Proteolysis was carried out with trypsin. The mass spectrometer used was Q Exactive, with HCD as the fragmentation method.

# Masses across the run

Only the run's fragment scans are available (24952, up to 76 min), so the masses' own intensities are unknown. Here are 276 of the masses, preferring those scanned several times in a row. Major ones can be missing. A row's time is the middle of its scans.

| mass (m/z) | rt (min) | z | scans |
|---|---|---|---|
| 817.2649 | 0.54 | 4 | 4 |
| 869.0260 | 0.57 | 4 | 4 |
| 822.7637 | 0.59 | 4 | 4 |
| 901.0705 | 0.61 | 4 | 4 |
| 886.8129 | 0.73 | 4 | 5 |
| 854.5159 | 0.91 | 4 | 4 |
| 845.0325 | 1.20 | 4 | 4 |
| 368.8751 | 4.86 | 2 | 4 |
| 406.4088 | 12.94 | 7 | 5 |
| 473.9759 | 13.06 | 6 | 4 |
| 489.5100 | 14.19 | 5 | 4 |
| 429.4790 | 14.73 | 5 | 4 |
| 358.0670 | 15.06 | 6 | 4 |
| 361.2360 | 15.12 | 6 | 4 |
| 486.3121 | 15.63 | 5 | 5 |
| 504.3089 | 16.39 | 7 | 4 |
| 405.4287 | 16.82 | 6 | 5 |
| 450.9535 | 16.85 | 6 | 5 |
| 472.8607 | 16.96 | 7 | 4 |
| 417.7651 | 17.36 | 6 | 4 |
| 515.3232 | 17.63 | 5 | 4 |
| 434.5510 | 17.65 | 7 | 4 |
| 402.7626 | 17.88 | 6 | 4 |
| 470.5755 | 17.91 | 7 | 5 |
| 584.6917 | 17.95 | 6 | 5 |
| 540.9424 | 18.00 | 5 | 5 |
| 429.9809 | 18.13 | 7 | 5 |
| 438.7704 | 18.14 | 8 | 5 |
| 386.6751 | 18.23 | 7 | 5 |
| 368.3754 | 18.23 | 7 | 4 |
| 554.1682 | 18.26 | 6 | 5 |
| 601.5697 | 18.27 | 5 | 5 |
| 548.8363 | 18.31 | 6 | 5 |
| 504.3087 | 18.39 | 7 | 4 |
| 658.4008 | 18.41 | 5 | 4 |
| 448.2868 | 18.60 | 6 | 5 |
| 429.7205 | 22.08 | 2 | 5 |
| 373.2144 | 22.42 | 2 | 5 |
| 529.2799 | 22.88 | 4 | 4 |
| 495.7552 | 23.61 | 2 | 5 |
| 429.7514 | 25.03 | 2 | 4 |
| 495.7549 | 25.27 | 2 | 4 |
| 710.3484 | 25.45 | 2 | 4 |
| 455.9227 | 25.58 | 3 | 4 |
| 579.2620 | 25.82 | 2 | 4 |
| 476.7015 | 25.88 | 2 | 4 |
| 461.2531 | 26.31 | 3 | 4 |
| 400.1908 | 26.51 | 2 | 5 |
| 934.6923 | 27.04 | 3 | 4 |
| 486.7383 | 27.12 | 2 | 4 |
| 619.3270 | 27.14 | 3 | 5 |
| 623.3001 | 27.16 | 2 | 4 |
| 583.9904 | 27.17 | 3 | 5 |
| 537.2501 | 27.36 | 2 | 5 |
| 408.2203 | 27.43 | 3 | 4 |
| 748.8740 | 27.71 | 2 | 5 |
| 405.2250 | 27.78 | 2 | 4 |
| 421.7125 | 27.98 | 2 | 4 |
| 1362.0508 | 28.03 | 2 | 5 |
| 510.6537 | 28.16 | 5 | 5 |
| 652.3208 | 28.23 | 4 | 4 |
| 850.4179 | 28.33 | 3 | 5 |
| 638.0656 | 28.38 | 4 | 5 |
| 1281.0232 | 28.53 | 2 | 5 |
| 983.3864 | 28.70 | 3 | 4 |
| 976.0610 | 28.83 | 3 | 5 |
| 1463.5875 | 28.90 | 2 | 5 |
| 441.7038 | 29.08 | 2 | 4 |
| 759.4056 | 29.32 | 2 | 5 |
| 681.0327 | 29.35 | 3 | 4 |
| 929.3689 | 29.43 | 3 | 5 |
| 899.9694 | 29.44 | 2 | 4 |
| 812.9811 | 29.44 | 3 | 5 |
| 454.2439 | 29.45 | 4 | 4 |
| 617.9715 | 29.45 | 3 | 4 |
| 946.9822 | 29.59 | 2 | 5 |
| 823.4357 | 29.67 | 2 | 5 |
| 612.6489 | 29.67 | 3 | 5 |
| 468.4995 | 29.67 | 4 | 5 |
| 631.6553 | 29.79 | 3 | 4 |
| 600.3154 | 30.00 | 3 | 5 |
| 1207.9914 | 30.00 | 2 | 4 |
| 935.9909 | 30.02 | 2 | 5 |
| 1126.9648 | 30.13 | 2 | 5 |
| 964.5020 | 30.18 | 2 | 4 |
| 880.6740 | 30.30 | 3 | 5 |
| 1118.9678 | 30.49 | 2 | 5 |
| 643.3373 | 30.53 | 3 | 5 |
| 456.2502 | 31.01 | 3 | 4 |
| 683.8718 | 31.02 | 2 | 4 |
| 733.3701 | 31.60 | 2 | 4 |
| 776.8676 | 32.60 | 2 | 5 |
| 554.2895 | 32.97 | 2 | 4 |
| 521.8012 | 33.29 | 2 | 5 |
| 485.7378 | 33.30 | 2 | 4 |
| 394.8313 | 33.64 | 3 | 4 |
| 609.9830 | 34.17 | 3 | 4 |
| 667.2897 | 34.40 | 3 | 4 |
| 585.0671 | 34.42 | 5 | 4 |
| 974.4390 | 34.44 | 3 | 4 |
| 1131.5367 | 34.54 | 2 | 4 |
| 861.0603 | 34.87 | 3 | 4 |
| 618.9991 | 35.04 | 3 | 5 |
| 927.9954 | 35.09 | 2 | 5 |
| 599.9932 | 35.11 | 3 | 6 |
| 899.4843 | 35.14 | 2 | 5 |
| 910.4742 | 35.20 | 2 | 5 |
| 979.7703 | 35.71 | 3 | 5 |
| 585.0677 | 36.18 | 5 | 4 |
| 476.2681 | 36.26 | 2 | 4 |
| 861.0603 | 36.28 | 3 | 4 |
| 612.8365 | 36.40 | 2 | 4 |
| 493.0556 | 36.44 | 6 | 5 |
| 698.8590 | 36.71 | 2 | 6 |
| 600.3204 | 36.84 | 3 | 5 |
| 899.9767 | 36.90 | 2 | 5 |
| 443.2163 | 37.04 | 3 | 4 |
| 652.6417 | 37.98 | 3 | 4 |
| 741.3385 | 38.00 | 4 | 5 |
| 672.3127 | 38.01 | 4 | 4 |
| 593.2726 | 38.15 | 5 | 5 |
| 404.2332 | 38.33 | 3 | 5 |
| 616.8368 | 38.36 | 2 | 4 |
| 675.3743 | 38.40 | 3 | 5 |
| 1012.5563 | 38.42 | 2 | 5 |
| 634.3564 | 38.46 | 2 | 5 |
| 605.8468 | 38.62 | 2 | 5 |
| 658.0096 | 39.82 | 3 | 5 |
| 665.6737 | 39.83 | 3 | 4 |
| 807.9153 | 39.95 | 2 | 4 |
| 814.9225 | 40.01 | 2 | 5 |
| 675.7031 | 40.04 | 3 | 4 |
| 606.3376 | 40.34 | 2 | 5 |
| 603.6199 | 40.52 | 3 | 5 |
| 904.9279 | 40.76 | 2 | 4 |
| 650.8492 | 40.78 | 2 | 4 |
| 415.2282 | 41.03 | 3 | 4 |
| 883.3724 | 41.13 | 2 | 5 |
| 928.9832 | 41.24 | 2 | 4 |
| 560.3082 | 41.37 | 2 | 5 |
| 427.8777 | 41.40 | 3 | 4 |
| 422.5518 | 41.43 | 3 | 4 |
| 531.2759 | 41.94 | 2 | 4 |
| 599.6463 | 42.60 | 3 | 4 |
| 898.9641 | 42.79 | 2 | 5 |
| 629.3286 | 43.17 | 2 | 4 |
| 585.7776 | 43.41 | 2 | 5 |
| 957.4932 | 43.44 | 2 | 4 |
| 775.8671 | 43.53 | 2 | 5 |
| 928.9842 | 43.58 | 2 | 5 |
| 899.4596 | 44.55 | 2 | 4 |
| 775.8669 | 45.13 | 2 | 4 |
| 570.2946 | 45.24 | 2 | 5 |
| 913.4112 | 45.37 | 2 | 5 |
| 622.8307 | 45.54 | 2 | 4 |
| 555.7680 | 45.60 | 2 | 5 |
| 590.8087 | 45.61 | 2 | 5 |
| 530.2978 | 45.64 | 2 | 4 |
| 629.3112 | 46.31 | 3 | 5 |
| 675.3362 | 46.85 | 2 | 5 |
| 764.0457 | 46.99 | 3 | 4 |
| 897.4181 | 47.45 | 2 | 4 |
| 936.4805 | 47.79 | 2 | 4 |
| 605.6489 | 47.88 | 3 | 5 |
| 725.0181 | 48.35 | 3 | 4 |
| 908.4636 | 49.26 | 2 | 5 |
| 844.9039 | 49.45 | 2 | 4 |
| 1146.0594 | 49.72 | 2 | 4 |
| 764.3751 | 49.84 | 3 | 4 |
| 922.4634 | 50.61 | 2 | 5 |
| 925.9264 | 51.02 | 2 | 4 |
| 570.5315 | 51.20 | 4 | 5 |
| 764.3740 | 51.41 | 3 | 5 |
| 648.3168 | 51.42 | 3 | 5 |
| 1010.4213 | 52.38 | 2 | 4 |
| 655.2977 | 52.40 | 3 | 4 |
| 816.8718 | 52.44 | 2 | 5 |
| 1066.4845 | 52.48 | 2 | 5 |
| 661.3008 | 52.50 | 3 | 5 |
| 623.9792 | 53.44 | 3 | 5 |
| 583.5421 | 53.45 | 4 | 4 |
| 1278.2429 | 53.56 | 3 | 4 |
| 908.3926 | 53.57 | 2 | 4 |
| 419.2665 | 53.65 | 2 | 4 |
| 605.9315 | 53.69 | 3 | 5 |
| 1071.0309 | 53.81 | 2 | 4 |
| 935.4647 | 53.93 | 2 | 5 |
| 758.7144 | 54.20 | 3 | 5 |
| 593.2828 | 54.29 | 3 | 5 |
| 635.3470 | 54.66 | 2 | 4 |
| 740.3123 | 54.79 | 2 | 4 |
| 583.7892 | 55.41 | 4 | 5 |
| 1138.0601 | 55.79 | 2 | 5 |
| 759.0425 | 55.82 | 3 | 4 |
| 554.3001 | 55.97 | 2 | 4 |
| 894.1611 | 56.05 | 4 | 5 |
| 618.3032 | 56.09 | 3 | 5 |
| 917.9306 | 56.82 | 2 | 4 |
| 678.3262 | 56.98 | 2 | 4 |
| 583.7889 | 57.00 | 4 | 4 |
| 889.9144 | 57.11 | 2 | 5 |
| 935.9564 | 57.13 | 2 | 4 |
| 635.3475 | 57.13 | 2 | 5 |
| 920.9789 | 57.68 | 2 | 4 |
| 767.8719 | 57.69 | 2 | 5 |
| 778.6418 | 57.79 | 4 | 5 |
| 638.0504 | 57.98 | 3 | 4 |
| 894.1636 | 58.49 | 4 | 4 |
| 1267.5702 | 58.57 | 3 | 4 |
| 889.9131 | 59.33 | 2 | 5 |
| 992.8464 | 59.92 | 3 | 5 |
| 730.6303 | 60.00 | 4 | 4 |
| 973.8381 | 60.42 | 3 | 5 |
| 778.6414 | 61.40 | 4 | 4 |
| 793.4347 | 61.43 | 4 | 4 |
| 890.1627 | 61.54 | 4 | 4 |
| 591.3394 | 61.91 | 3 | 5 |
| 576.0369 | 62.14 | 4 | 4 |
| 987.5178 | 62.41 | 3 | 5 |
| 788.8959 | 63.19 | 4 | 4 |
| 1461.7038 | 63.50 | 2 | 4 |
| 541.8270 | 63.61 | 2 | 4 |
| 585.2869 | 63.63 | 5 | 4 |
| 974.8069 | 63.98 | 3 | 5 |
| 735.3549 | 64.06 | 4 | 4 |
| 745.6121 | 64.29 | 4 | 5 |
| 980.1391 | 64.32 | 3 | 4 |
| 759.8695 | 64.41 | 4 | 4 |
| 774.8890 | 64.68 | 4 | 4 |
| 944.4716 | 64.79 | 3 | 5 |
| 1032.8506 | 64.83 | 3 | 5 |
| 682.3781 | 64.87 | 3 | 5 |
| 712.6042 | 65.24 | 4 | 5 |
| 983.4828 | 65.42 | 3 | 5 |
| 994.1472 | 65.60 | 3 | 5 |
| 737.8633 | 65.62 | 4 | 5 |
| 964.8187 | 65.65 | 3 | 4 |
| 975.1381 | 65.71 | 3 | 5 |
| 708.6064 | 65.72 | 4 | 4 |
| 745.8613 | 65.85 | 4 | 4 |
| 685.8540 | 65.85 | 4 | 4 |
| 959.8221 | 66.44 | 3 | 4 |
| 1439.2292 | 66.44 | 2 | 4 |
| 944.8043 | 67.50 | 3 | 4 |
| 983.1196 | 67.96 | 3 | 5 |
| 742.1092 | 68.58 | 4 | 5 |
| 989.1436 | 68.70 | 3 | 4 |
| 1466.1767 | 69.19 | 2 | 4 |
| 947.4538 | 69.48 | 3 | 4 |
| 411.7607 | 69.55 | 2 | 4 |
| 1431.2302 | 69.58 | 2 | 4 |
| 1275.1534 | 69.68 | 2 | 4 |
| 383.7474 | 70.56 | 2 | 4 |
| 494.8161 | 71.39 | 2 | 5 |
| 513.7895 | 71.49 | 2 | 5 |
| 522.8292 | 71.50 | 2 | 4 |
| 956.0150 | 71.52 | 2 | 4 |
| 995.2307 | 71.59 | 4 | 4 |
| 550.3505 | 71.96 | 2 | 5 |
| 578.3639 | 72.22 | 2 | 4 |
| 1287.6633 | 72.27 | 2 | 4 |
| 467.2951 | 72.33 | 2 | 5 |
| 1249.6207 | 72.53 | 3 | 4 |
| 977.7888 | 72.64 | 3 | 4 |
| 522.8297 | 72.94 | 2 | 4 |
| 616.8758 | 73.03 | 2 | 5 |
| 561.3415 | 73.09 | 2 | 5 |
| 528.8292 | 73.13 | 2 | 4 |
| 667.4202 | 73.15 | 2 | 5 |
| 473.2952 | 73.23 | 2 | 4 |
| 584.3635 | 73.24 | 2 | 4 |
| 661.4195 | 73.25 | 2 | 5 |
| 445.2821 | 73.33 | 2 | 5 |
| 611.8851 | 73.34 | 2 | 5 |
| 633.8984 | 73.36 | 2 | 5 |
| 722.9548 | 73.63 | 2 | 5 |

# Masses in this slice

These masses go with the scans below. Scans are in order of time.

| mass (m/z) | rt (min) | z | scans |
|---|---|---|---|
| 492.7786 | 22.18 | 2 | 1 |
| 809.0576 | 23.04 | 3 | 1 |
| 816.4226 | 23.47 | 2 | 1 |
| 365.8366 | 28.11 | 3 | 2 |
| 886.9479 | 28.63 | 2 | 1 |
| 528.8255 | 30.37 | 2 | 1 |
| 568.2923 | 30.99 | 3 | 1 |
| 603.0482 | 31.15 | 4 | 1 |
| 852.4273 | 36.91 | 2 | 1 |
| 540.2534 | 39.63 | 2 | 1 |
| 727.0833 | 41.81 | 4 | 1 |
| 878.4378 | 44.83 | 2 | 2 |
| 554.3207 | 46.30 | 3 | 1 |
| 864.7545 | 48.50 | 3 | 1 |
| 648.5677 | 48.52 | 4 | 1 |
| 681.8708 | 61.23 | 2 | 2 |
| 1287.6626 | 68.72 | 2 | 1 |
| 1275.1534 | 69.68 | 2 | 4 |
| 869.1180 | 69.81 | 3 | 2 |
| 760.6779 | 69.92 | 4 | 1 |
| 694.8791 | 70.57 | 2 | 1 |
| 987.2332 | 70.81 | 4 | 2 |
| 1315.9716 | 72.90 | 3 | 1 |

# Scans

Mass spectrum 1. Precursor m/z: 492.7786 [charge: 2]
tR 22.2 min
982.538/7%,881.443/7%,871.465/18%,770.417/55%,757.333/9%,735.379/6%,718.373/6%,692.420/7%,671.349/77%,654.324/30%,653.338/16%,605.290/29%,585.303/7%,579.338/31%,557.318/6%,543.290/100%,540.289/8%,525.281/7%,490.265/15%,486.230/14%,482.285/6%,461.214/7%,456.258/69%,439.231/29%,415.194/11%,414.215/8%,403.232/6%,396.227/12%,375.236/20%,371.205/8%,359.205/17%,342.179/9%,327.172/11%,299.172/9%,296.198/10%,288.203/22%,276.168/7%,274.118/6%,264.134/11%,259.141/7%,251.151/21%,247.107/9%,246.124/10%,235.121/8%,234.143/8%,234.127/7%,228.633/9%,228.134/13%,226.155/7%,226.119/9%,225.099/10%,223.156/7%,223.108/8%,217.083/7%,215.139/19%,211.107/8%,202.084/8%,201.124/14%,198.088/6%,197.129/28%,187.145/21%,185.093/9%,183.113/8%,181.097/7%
Annotation:
y5	543.290
y6	671.349
y4	456.258
y7	770.417
y6-NH3	654.324
y4-NH3	439.231
b2-H2O	197.129
a2	187.145
b2	215.139
y8	871.465
y3	359.205
y6-H2O	653.338
int(TV)	201.124
int(VQ)	228.134
y6-H2O++	327.172
b3-H2O	296.198
y4++	228.633
int(SP)	185.093
y3-NH3	342.179
int(TV-H2O)	183.113
y5-H2O	525.281
Candidate: LTVQSPPSR
Probability: 0.99

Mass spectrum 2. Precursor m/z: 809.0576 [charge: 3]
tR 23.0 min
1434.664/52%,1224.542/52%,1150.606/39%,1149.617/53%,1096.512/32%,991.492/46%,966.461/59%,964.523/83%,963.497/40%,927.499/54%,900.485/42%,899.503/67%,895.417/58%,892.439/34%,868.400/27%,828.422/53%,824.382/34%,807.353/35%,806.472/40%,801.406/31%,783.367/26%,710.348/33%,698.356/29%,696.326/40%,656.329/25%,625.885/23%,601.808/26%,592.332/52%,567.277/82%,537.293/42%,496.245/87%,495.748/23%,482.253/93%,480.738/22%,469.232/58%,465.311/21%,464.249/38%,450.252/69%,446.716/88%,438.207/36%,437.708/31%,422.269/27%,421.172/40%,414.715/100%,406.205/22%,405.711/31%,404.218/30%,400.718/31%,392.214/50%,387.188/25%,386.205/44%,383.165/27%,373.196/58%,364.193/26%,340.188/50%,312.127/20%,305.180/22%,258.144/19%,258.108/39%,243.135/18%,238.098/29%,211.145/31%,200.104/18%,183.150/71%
Annotation:
b7++	446.716
b8++	496.245
y4	567.277
y8	966.461
b6++	373.196
y7	895.417
int(PLEE)	469.232
b8-CH4SO	927.499
b7-CH4SO	828.422
y10	1224.542
y12	1434.664
int(PLE)	340.188
b8	991.492
y3-H2O	386.205
b4	537.293
int(QEY)	421.172
y5	696.326
a8	963.497
b7-NH3++	438.207
y6-NH3	807.353
y6	824.382
b7-H2O++	437.708
b14++	801.406
y3	404.218
b3	422.269
b6-H2O++	364.193
y3-NH3	387.188
b5-H2O	656.329
y2-H2O	258.144
Candidate: KHRDHAM[Oxidation]VPLEEAAQEYQEK
Probability: 0.99

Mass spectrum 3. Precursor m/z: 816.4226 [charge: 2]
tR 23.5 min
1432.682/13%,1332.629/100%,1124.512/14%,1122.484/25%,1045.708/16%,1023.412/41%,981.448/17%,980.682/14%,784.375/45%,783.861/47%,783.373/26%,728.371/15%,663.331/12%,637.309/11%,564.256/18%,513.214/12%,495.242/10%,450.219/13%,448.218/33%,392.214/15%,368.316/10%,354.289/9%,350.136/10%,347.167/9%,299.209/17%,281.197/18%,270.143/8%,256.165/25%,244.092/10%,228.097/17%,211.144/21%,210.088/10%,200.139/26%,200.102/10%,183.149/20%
Annotation:
y11	1332.629
y8	1023.412
b2	200.139
y9	1122.484
y4	564.256
b3-H2O	281.197
b3	299.209
Candidate: AKVPLVSNEEC[Carbamidomethyl]QTR with an M+1 precursor
Probability: 0.90

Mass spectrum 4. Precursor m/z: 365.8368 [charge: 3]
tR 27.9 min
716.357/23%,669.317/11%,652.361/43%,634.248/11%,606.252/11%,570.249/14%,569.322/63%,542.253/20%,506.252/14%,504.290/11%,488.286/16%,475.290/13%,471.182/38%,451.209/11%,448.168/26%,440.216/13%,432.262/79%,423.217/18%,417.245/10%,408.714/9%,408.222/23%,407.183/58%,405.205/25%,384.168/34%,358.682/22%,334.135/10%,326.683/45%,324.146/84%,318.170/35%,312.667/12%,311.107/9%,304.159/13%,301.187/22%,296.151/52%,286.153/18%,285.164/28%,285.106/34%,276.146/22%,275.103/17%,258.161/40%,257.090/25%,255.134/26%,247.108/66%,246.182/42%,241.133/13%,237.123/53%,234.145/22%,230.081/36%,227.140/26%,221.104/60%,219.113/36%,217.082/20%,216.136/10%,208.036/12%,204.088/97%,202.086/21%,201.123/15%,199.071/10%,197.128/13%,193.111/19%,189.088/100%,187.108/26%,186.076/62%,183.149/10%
Annotation:
a2	189.088
y3	432.262
y4	569.322
y5-CH4SO++	326.683
y5-CH4SO	652.361
y2	246.182
int(M[Oxidation]HW)	471.182
y4++	285.164
int(YM[Oxidation]H)	448.168
y5	716.357
y5++	358.682
b2	217.082
int(HWV)	423.217
int(M[Oxidation]HWV)	570.249
y6++	440.216
int(YM[Oxidation]HW)	634.248
b2-H2O	199.071
Candidate: DTYM[Oxidation]HWVK
Probability: 0.99

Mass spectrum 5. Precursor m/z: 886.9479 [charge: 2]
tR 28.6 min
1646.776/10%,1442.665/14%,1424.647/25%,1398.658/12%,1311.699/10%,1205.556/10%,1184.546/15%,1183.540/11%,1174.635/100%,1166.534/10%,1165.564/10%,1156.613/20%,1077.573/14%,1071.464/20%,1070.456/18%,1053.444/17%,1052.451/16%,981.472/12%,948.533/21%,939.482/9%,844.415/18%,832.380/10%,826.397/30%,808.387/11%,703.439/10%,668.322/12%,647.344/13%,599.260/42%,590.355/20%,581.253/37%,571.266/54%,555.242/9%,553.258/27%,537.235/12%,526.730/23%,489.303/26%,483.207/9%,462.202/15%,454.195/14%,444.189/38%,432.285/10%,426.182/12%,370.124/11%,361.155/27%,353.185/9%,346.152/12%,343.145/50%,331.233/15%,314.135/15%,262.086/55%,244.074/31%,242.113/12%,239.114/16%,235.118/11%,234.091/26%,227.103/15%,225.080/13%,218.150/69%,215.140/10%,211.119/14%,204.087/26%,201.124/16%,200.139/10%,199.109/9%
Annotation:
y12	1174.635
y2	218.150
b2	262.086
a5	571.266
b3-H2O	343.145
b5	599.260
b4-H2O	444.189
b5-H2O	581.253
b2-H2O	244.074
b3	361.155
y5	489.303
a2	234.091
b14-H2O	1424.647
b10-H2O++	526.730
y10	948.533
b10 iso1	1071.464
y12-H2O	1156.613
y6	590.355
b10	1070.456
b10-H2O	1052.451
int(TH)	239.114
y2-NH3	201.124
b11 iso1	1184.546
b4	462.202
int(PE)	227.103
y3	331.233
int(PES)	314.135
b14	1442.665
y11	1077.573
int(TH-CO)	211.119
y13-H2O++	647.344
b11	1183.540
int(HP)	235.118
y4	432.285
y7	703.439
y2-H2O	200.139
y13	1311.699
int(TL)	215.140
int(PE-CO)	199.109
Candidate: C[Carbamidomethyl]TVTHPESGTLTGTIAK
Probability: 0.99

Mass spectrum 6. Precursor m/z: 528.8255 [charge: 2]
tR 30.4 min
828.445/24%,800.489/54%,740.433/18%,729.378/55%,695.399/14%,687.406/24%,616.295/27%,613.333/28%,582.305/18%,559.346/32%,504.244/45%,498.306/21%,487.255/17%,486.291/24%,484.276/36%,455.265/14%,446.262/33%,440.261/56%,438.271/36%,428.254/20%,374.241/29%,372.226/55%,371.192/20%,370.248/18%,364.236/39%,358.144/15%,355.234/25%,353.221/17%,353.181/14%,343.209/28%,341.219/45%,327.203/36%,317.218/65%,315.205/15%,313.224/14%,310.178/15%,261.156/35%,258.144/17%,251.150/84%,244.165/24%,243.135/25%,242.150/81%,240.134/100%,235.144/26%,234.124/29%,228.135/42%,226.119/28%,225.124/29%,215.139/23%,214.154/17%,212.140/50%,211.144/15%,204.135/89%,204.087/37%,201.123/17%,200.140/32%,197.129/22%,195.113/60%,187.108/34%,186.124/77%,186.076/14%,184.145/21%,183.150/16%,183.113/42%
Annotation:
b2-NH3	240.134
y2	204.135
y2-H2O	186.124
y3	317.218
y7	800.489
int(LQIE)	484.276
y2-NH3	187.108
y4	446.262
y5	559.346
int(LQI)	355.234
y6	687.406
b4	498.306
int(QIE)	371.192
y4-H2O	428.254
b6	740.433
b3	370.248
b3-NH3	353.221
int(QIE-H2O)	353.181
Candidate: [Carbamidomethyl]-AKLQIELGK
Probability: 0.50
Lower-ranked matches: AK[Carbamidomethyl]LQIELGK 0.25; anything else 0.25
The site of the modification is ambiguous.

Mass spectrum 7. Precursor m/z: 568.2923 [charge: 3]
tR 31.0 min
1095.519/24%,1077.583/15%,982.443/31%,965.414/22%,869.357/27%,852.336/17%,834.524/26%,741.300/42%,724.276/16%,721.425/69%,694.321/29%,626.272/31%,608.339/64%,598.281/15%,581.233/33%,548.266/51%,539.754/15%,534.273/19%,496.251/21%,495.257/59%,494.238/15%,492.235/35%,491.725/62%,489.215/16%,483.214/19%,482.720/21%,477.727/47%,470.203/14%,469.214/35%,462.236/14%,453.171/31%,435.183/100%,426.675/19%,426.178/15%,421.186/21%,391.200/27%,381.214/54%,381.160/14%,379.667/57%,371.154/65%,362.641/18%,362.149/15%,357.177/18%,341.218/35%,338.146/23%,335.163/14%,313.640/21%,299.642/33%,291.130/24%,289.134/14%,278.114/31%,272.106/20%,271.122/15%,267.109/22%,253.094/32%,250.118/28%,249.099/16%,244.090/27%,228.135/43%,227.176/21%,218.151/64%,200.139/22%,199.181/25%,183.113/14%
Annotation:
b7++	435.183
y6	721.425
b6++	371.154
y2	218.151
y5	608.339
b8++	491.725
y4	495.257
y3	381.214
b9++	548.266
int(LN)	228.135
b6	741.300
int(LLN)	341.218
int(HD)	253.094
int(NY)	278.114
int(AEHD)	453.171
b5	626.272
b8	982.443
int(NY-CO)	250.118
b7	869.357
int(LNY)	391.200
int(LL-CO)	199.181
b9	1095.519
int(AEH)	338.146
y2-H2O	200.139
b8-NH3	965.414
int(EH)	267.109
b8-H2O++	482.720
int(LL)	227.176
b5++	313.640
b2-NH3	272.106
b8-NH3++	483.214
int(DQL)	357.177
b6-NH3++	362.641
b7-NH3	852.336
b6-NH3	724.276
b4	489.215
int(EH-H2O)	249.099
b7-H2O++	426.178
b9-NH3++	539.754
b2-H2O	271.122
b6-H2O++	362.149
int(HDQL)	494.238
a5	598.281
b2	289.134
int(LNYA)	462.236
Candidate: C[Carbamidomethyl]KAEHDQLLLNYAK
Probability: 0.99

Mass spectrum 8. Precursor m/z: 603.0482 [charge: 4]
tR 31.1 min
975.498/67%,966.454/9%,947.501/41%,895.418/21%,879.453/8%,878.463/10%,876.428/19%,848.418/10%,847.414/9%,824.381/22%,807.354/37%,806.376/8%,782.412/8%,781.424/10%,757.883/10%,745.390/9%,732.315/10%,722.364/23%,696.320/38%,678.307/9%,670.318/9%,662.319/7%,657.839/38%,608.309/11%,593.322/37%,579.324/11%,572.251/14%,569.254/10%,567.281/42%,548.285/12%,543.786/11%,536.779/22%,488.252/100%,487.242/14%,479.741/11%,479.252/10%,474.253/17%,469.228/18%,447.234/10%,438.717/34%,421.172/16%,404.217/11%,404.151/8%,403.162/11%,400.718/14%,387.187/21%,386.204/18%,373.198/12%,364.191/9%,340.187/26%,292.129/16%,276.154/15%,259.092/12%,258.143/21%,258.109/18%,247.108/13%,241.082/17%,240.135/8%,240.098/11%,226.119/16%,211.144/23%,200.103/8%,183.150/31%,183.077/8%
Relative to scan 2, this peptide measures about 15.99 Da lighter. Recurring here: that scan's b6++, y3, y4, y5, y6, y7 and y8. Shifted by that mass, divided by the ion's charge: scan 2's b7++ to 438.717, b8 to 975.498, b8++ to 488.252.
Annotation:
b8++	488.252
b8	975.498
y4	567.281
a8	947.501
y5	696.320
b11++	657.839
b10++	593.322
y6-NH3	807.354
b7++	438.717
int(PL-CO)	183.150
int(PLE)	340.187
int(PL)	211.144
b12++	722.364
y6	824.381
b9++	536.779
y7	895.418
y3-NH3	387.187
y2-H2O	258.143
b7	876.428
int(PLEE)	469.228
y3-H2O	386.204
int(QE)	258.109
int(EE-H2O)	241.082
int(YQ)	292.129
int(QEY)	421.172
y2	276.154
b6++	373.198
int(EE)	259.092
b8-NH3++	479.741
y3	404.217
int(QEY-H2O)	403.162
int(QE-H2O)	240.098
b8-H2O++	479.252
b13++	757.883
b15-H2O++	848.418
y5-H2O	678.307
y8	966.454
b6	745.390
b6-H2O++	364.191
int(AQ)	200.103
y6-H2O	806.376
Candidate: KHRDHAMVPLEEAAQEYQEK
Probability: 0.99

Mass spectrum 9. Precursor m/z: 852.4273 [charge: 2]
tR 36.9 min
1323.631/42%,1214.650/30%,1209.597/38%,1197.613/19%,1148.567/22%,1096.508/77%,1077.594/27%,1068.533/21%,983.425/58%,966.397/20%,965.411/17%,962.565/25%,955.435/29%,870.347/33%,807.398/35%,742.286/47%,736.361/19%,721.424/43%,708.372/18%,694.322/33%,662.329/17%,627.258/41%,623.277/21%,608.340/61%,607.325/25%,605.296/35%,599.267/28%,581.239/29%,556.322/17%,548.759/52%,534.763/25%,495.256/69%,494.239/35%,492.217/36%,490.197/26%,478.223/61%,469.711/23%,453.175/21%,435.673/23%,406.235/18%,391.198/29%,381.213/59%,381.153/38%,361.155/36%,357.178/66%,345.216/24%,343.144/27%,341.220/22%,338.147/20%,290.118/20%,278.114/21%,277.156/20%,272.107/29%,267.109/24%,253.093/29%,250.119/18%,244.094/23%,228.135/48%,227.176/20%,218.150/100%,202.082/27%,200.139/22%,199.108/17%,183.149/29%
Annotation: none
Candidate: unknown

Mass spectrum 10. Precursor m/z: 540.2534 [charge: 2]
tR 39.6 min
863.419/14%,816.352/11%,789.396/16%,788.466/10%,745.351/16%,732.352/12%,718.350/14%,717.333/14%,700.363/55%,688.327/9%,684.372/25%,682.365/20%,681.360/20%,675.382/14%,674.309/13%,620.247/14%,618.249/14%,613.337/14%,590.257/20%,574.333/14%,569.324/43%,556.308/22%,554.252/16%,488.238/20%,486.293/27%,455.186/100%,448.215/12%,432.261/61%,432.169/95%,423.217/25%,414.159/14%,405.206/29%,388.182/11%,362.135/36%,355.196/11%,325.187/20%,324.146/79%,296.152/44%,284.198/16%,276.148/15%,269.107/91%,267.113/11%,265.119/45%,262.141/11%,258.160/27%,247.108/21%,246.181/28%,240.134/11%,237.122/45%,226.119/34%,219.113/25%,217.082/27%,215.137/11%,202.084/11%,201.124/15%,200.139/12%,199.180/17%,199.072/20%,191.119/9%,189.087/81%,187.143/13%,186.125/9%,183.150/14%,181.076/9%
Against scan 4, this peptide measures about 16.00 Da lighter. The peaks in common include that scan's b2, y2, y3 and y4. Shifted by that mass: scan 4's y5 to 700.363.
Annotation:
int(MHW)	455.186
int(YMH)	432.169
a2	189.087
y3	432.261
y5	700.363
y4	569.324
b3-H2O	362.135
y2	246.181
b2	217.082
int(HWV)	423.217
b2-H2O	199.072
int(MHWV)	554.252
int(YMHW)	618.249
y6	863.419
Candidate: DTYMHWVK
Probability: 0.98

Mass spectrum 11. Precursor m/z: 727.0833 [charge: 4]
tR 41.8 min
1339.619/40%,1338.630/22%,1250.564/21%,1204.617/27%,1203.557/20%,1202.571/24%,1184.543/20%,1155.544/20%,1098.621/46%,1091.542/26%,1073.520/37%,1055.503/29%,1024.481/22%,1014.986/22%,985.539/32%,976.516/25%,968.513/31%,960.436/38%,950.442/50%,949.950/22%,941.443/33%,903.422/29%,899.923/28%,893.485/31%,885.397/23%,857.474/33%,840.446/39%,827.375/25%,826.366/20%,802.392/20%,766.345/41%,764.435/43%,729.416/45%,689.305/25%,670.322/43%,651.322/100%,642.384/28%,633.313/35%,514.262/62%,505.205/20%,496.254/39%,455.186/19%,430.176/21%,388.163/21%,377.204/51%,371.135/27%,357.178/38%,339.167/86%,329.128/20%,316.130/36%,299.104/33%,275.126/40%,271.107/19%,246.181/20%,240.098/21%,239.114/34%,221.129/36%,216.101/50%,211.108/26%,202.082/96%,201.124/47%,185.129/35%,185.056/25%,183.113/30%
Annotation:
y5	651.322
b2	202.082
y4	514.262
y3	377.204
y4-H2O	496.254
y5-H2O	633.313
y16-NH3++	941.443
y9-NH3	1055.503
b3-NH3	371.135
b2-NH3	185.056
y7-NH3	885.397
y16++	949.950
y11	1338.630
int(NWE)	430.176
b3	388.163
y22-H2O++	1250.564
y10-NH3	1184.543
Candidate: SNWEAGNTFTC[Carbamidomethyl]SVLHEGLHNHHTEK
Probability: 0.90

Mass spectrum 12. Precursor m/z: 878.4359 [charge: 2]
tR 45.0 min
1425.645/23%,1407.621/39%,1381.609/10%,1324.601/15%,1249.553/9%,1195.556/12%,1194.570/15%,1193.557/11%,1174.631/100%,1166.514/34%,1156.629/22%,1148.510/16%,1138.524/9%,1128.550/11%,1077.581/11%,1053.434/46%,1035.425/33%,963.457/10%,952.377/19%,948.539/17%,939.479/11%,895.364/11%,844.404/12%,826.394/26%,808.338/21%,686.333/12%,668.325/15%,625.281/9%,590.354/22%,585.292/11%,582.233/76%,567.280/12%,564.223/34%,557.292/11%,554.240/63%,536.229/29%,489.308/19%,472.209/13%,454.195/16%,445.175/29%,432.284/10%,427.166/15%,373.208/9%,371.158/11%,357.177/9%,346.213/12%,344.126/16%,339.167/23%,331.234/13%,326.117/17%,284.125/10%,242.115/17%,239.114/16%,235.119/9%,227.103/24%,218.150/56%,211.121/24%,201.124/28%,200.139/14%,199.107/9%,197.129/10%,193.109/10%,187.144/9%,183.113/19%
Relative to scan 5, the neutral mass is about 17.02 Da lighter. Shared peaks include that scan's y2, y3, y4, y5, y6, y10, y11 and y12. Shifted by that mass: scan 5's b3 to 344.126, b4 to 445.175, b5 to 582.233, b10 to 1053.434, b11 to 1166.514.
Annotation:
y12	1174.631
b5	582.233
a5	554.240
y2	218.150
b10	1053.434
b14-H2O	1407.621
b5-H2O	564.223
b11	1166.514
b10-H2O	1035.425
b4	445.175
y2-NH3	201.124
int(TH-CO)	211.121
int(PE)	227.103
b14	1425.645
y6	590.354
y12-H2O	1156.629
b7	808.338
y5	489.308
b9	952.377
y10	948.539
b3-H2O	326.117
b3	344.126
int(TH)	239.114
b11-H2O	1148.510
b13	1324.601
b4-H2O	427.166
y2-H2O	200.139
y3	331.234
b8	895.364
int(PESGTL)	585.292
y11	1077.581
int(PESG)	371.158
y4	432.284
b12-H2O++	625.281
int(GTLT)	373.208
b12-H2O	1249.553
int(HP)	235.119
int(PE-CO)	199.107
a11	1138.524
Candidate: C[Pyro-carbamidomethyl]TVTHPESGTLTGTIAK
Probability: 0.70
Lower-ranked matches: anything else 0.30

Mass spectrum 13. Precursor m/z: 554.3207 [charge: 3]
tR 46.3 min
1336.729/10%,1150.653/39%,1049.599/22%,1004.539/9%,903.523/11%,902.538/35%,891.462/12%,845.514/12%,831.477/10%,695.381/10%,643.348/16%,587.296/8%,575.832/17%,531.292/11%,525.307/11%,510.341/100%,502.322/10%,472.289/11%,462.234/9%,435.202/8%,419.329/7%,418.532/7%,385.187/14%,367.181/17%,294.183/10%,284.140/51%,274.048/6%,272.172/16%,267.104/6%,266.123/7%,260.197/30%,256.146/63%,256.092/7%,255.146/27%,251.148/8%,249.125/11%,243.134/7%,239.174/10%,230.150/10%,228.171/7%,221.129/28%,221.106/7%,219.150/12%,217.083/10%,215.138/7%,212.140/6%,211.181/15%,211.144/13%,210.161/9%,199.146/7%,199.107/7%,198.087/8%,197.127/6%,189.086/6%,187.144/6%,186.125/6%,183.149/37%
Annotation:
y11	1150.653
y9	902.538
y2	260.197
y10	1049.599
y11++	575.832
int(PWT-H2O)	367.181
int(PWT)	385.187
b2-NH3	211.144
y8	845.514
y10++	525.307
y12	1336.729
y4	502.322
b2-H2O	210.161
int(WTF)	435.202
b2	228.171
Candidate: KVPWTFGGGTKLEIK
Probability: 0.99

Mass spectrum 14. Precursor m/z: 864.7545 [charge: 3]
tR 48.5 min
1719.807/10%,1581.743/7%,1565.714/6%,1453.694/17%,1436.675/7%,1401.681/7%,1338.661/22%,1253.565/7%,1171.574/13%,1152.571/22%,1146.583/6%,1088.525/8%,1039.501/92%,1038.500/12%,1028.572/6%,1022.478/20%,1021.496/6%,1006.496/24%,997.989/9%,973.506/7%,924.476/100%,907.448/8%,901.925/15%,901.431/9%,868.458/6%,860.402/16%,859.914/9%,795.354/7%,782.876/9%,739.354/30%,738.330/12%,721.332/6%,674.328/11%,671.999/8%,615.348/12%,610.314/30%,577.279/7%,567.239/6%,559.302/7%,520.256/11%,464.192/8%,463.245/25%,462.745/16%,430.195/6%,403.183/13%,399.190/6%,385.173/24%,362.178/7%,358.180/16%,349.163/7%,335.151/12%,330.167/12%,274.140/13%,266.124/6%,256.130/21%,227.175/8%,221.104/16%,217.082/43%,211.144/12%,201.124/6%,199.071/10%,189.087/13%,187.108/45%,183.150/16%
Annotation:
y7	924.476
y8	1039.501
b2	187.108
int(SE)	217.082
y4	610.314
y5	739.354
y3	463.245
y16-CH4SO++	1006.496
b4-H2O	385.173
y9	1152.571
y10	1338.661
b3-H2O	256.130
y8-NH3	1022.478
y11	1453.694
int(LP-CO)	183.150
int(PIM[Oxidation])	358.180
y7++	462.745
b3	274.140
int(SE-CO)	189.087
b4	403.183
int(SEL)	330.167
int(PIM[Oxidation]HQD)	738.330
y16++	1038.500
int(LP)	211.144
y2	335.151
y8++	520.256
int(SE-H2O)	199.071
y13++	859.914
y12-NH3++	782.876
y7-NH3	907.448
y12	1581.743
y11-NH3	1436.675
b11	1253.565
int(N[Deamidated]GKE)	430.195
y8-H2O	1021.496
int(HQ)	266.124
Candidate: SVSELPIM[Oxidation]HQDWLN[Deamidated]GKEFKC[Carbamidomethyl]R with an M+1 precursor
Probability: 0.90

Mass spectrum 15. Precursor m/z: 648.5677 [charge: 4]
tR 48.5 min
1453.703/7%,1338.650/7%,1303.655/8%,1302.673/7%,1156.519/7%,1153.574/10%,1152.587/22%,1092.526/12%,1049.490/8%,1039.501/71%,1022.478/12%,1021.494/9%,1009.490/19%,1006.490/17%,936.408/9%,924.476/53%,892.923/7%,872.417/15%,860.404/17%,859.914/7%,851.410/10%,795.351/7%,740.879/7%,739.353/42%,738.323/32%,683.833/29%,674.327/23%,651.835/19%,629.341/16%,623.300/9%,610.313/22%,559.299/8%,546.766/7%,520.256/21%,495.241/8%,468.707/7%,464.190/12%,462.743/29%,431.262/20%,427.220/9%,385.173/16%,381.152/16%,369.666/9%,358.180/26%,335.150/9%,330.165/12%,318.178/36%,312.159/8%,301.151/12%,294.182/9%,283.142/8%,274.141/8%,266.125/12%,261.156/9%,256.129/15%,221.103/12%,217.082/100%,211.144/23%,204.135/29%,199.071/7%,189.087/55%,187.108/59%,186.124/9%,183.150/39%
Annotation:
y8	1039.501
b2	187.108
y7	924.476
y5	739.353
int(PIM[Oxidation]HQD)	738.323
y7++	462.743
int(PIM[Oxidation])	358.180
y4	610.313
y9	1152.587
y8++	520.256
int(HQD)	381.152
b4-H2O	385.173
b3-H2O	256.129
int(SEL)	330.165
int(N[Deamidated]GK)	301.151
y8-NH3	1022.478
y13-NH3++	851.410
y2	335.150
y8-H2O	1021.494
int(PIM[Oxidation]HQ)	623.300
int(SELP)	427.220
int(SEL-H2O)	312.159
b3	274.141
int(PIM[Oxidation]H)	495.241
y11	1453.703
y13++	859.914
y10	1338.650
Candidate: SVSELPIM[Oxidation]HQDWLN[Deamidated]GKEFKC[Carbamidomethyl]R
Probability: 0.95

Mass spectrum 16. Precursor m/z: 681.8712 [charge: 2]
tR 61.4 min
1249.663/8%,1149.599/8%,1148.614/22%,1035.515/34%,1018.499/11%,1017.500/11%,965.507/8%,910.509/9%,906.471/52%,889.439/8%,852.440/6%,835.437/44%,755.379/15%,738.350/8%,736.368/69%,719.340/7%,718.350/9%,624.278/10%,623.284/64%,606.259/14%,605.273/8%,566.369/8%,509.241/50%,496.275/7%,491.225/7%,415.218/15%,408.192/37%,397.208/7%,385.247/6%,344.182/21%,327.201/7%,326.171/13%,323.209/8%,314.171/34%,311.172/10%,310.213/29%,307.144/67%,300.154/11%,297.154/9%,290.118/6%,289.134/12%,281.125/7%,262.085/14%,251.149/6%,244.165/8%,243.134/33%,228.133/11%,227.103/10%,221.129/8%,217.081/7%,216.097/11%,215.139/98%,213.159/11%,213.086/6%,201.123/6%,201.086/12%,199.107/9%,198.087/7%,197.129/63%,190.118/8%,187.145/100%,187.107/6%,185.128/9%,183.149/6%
Annotation:
a2	187.145
b2	215.139
y6	736.368
y2	307.144
y5	623.284
b2-H2O	197.129
y8	906.471
y4	509.241
y7	835.437
y3	408.192
y9	1035.515
int(LEA)	314.171
int(LE)	243.134
b3-H2O	310.213
int(TLE)	344.182
int(TLEA)	415.218
int(TC[Carbamidomethyl])	262.085
y5-NH3	606.259
int(TLE-H2O)	326.171
int(EA)	201.086
y2-H2O	289.134
int(EAV)	300.154
int(NT)	216.097
y9-NH3	1018.499
int(LN)	228.133
int(VL)	213.159
y9-H2O	1017.500
y6-H2O	718.350
y8-NH3	889.439
y5-H2O	605.273
y4-H2O	491.225
y6-NH3	719.340
int(NT-H2O)	198.087
int(VLN)	327.201
y2-NH3	290.118
Candidate: ITLEAVLNTTC[Carbamidomethyl]K
Probability: 0.99

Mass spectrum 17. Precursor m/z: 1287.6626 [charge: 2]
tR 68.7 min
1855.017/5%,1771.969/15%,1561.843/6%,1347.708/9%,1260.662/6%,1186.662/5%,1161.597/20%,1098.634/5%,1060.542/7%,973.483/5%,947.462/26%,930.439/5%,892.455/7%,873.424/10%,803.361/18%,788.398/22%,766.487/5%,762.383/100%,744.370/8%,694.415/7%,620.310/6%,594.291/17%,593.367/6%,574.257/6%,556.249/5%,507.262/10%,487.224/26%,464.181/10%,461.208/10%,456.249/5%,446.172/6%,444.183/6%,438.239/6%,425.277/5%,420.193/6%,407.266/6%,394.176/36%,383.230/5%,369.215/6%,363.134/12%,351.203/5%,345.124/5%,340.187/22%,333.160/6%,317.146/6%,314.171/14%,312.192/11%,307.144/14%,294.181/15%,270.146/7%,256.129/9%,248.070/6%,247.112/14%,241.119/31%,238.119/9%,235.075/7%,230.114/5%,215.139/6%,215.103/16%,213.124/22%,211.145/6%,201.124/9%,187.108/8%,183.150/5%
Annotation:
y15-NH3++	892.455
Candidate: M[Oxidation]LGTGKLGFSFVRITALMVSC[Carbamidomethyl]NR
Probability: 0.25
Lower-ranked matches: [Delta:H(2)C(2)]-QGFQNTTIEQIASQAGVSPPTVFK 0.15; anything else 0.60
Different peptides fit this precursor.

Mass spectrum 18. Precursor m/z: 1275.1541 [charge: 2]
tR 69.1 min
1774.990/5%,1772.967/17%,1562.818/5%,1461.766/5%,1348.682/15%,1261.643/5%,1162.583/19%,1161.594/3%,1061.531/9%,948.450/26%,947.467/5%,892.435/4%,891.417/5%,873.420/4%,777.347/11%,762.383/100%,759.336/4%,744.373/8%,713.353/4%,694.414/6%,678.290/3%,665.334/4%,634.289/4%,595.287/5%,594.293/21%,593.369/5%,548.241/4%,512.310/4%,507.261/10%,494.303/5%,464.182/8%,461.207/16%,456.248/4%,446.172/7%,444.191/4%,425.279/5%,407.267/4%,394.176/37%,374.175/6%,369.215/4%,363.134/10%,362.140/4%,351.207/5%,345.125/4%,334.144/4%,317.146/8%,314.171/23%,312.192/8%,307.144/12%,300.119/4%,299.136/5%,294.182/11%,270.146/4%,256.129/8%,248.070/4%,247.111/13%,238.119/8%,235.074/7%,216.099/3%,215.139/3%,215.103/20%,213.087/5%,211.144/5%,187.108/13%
Annotation:
y17	1772.967
b4	461.207
y2	294.182
b7	777.347
y4	494.303
b8-NH3	873.420
b4-NH3	444.191
b7-H2O	759.336
Candidate: QGFQNTTIEQ[Deamidated]IASQAGVSPPTVFK
Probability: 0.20
Lower-ranked matches: QGFQNTTIEQIASQ[Deamidated]AGVSPPTVFK 0.15; QGFQNTTIEQIASQAGVSPPTVFK with an M+1 precursor 0.05; anything else 0.60
Deamidation and a 13C precursor both add about 1 Da.

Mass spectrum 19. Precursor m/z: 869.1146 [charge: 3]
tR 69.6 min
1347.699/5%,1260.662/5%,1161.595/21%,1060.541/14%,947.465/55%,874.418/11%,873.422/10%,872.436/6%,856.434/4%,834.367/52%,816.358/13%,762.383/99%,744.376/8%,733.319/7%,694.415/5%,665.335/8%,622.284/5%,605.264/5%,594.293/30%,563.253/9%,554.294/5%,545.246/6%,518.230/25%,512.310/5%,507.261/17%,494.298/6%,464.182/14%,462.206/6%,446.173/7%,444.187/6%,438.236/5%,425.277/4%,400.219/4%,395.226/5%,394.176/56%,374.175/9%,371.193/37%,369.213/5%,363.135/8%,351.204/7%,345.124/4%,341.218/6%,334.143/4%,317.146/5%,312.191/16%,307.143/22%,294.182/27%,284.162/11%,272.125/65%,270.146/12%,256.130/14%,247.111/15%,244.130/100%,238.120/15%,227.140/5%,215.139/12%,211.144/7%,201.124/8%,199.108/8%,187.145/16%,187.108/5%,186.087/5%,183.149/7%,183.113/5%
Annotation:
b8	947.465
b7	834.367
y2	294.182
b4	518.230
b7-H2O	816.358
b6	733.319
y4	494.298
b1	186.087
Candidate: [Carbamidomethyl]-QGFQNTTIEQIASQAGVSPPTVFK
Probability: 0.30
Lower-ranked matches: anything else 0.70

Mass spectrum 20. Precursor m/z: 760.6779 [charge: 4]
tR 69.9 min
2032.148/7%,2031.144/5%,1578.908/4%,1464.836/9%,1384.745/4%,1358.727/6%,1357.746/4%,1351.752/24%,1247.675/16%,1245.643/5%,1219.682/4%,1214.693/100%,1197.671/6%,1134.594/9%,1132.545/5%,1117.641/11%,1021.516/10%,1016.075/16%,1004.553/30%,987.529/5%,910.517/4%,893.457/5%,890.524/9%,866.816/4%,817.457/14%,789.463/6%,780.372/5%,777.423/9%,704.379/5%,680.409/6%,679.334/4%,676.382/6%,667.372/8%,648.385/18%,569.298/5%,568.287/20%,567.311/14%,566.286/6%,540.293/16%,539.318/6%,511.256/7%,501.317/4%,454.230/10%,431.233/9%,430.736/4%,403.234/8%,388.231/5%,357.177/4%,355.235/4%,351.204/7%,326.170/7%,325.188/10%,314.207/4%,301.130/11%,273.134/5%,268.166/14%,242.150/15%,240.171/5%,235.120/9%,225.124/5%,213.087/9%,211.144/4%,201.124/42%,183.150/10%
Annotation:
y10	1214.693
b2	201.124
y8	1004.553
y11	1351.752
int(PGIYH)	568.287
y5	648.385
y17++	1016.075
int(IQ)	242.150
int(PGI)	268.166
int(PDIQL)	567.311
int(YH)	301.130
y9	1117.641
int(PI-CO)	183.150
int(PDIQ)	454.230
int(PIN)	325.188
y12	1464.836
int(PGIY)	431.233
y6	777.423
int(PD)	213.087
int(HP)	235.120
y11-H2O++	667.372
int(PDI)	326.170
y17 iso1	2032.148
b5	539.318
y11++	676.382
y13++	789.463
y10-NH3	1197.671
y3	388.231
int(YH-CO)	273.134
y8-NH3	987.529
y17	2031.144
int(PI)	211.144
b3	314.207
int(IQL)	355.235
y22+++	866.816
y4	501.317
int(DIQ)	357.177
Candidate: TVIQPGIYHPDIQLLHPINLEFLVNR
Probability: 0.99

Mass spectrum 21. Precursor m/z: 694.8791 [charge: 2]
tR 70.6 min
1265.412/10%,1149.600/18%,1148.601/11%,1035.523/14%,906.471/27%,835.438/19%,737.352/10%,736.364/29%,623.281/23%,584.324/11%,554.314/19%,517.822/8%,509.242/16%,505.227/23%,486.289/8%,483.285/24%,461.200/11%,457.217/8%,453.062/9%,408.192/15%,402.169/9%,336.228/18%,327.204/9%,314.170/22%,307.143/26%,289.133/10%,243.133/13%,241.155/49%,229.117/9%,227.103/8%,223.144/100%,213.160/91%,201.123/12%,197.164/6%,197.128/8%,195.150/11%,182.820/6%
Against scan 16, the neutral mass is about 26.02 Da heavier. Shared peaks include scan 16's y2, y3, y4, y5, y6, y7, y8 and y9. Shifted by that mass: that scan's b2 to 241.155.
Annotation:
b2-H2O	223.144
a2	213.160
b2	241.155
y6	736.364
y8	906.471
y2	307.143
b4	483.285
y5	623.281
int(LEA)	314.170
b5	554.314
y7	835.438
b3-H2O	336.228
y4	509.242
y3	408.192
y9	1035.523
int(LE)	243.133
y10	1148.601
y2-H2O	289.133
int(VLN)	327.204
Candidate: [Delta:H(2)C(2)]-ITLEAVLNTTC[Carbamidomethyl]K
Probability: 0.90

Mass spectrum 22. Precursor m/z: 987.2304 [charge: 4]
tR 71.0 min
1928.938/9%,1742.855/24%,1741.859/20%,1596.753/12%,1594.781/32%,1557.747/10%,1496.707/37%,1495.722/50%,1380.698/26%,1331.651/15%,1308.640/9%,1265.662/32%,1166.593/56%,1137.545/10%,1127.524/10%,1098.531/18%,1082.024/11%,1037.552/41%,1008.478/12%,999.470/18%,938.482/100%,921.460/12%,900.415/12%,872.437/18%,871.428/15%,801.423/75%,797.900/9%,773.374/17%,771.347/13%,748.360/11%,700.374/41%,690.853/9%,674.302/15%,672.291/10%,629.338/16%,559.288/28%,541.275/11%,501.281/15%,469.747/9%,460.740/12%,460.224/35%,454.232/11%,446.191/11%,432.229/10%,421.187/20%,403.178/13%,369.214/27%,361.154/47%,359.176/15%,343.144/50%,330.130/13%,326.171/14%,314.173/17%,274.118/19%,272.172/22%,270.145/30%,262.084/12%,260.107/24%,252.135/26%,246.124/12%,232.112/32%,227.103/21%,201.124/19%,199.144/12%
Annotation:
y8	938.482
y7	801.423
y10	1166.593
y13	1495.722
b3-H2O	343.144
b3	361.154
y9	1037.552
y6	700.374
b4	460.224
y14	1594.781
y11	1265.662
int(C[Carbamidomethyl]V-CO)	232.112
b5	559.288
y12	1380.698
y15 iso1	1742.855
int(C[Carbamidomethyl]V)	260.107
y2	272.172
int(PE)	227.103
y15	1741.859
int(FSW)	421.187
b2	201.124
int(SW)	274.118
y17-NH3++	999.470
int(VVD)	314.173
y5	629.338
b12	1331.651
y15++	871.428
int(C[Carbamidomethyl]VV)	359.176
y4	501.281
int(PEV)	326.171
int(FSW-H2O)	403.178
int(VDD)	330.130
int(TC[Carbamidomethyl])	262.084
y8-H2O++	460.740
int(SW-CO)	246.124
int(VV)	199.144
y8-NH3	921.460
int(SKDD)	446.191
int(PEVQ)	454.232
y13++	748.360
b5-H2O	541.275
a4	432.229
b14	1557.747
y14++	797.900
y8++	469.747
y12++	690.853
Candidate: VTC[Carbamidomethyl]VVVDISKDDPEVQFSWFVDDVEVHTAQTQPR
Probability: 0.99

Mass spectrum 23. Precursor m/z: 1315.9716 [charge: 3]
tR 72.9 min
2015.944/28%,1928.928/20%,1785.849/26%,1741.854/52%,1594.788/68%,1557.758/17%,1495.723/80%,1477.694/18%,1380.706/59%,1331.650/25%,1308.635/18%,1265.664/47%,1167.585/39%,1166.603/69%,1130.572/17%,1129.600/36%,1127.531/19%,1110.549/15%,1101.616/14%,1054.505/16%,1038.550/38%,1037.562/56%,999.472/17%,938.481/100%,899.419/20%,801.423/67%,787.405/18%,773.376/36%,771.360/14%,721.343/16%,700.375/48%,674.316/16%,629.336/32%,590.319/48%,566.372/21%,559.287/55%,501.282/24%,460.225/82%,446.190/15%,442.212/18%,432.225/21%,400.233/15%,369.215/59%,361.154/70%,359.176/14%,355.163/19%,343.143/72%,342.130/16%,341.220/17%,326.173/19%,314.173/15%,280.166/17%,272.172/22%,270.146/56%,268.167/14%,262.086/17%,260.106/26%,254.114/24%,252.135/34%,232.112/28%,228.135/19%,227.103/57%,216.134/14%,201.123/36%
Same neutral mass as scan 22, in a different charge state, but 2 min later. The peaks in common include that scan's y8, y9, y10, y11, y12, y13, y14 and y15.
Annotation:
y8	938.481
b4	460.225
y13	1495.723
b3-H2O	343.143
b3	361.154
y10	1166.603
y14	1594.788
y7	801.423
y12	1380.706
int(PE)	227.103
y9	1037.562
b5	559.287
y15	1741.854
y6	700.375
y11	1265.664
b7	773.376
b2	201.123
y5	629.336
int(C[Carbamidomethyl]V-CO)	232.112
int(C[Carbamidomethyl]V)	260.106
b12	1331.650
y4	501.282
y2	272.172
int(VQ)	228.135
int(PEV)	326.173
y13-H2O	1477.694
b4-H2O	442.212
int(TC[Carbamidomethyl])	262.086
y17-NH3++	999.472
b14	1557.758
int(DPE)	342.130
int(SKDD)	446.190
y3	400.233
int(VVD)	314.173
b10	1101.616
int(C[Carbamidomethyl]VV)	359.176
int(SK)	216.134
Candidate: VTC[Carbamidomethyl]VVVDISKDDPEVQFSWFVDDVEVHTAQTQPR
Probability: 0.99

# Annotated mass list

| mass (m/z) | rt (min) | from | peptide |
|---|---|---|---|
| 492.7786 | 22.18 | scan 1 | LTVQSPPSR |
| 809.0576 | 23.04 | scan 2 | KHRDHAM[Oxidation]VPLEEAAQEYQEK |
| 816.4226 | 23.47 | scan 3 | AKVPLVSNEEC[Carbamidomethyl]QTR with an M+1 precursor |
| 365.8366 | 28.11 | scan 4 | DTYM[Oxidation]HWVK |
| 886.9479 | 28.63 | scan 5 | C[Carbamidomethyl]TVTHPESGTLTGTIAK |
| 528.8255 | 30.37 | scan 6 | [Carbamidomethyl]-AKLQIELGK (only a guess) |
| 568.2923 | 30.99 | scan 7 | C[Carbamidomethyl]KAEHDQLLLNYAK |
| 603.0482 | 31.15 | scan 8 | KHRDHAMVPLEEAAQEYQEK |
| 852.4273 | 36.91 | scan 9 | no label |
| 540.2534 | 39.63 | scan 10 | DTYMHWVK |
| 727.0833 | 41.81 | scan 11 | SNWEAGNTFTC[Carbamidomethyl]SVLHEGLHNHHTEK |
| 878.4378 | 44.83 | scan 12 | C[Pyro-carbamidomethyl]TVTHPESGTLTGTIAK (uncertain) |
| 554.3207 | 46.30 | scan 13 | KVPWTFGGGTKLEIK |
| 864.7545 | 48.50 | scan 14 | SVSELPIM[Oxidation]HQDWLN[Deamidated]GKEFKC[Carbamidomethyl]R with an M+1 precursor |
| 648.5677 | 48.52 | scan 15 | SVSELPIM[Oxidation]HQDWLN[Deamidated]GKEFKC[Carbamidomethyl]R |
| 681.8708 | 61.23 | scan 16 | ITLEAVLNTTC[Carbamidomethyl]K |
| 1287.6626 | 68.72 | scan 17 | M[Oxidation]LGTGKLGFSFVRITALMVSC[Carbamidomethyl]NR (only a guess) |
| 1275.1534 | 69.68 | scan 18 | QGFQNTTIEQ[Deamidated]IASQAGVSPPTVFK (only a guess) |
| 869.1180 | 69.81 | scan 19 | [Carbamidomethyl]-QGFQNTTIEQIASQAGVSPPTVFK (only a guess) |
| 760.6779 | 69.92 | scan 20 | TVIQPGIYHPDIQLLHPINLEFLVNR |
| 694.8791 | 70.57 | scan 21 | [Delta:H(2)C(2)]-ITLEAVLNTTC[Carbamidomethyl]K |
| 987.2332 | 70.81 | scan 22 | VTC[Carbamidomethyl]VVVDISKDDPEVQFSWFVDDVEVHTAQTQPR |
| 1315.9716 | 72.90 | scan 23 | VTC[Carbamidomethyl]VVVDISKDDPEVQFSWFVDDVEVHTAQTQPR |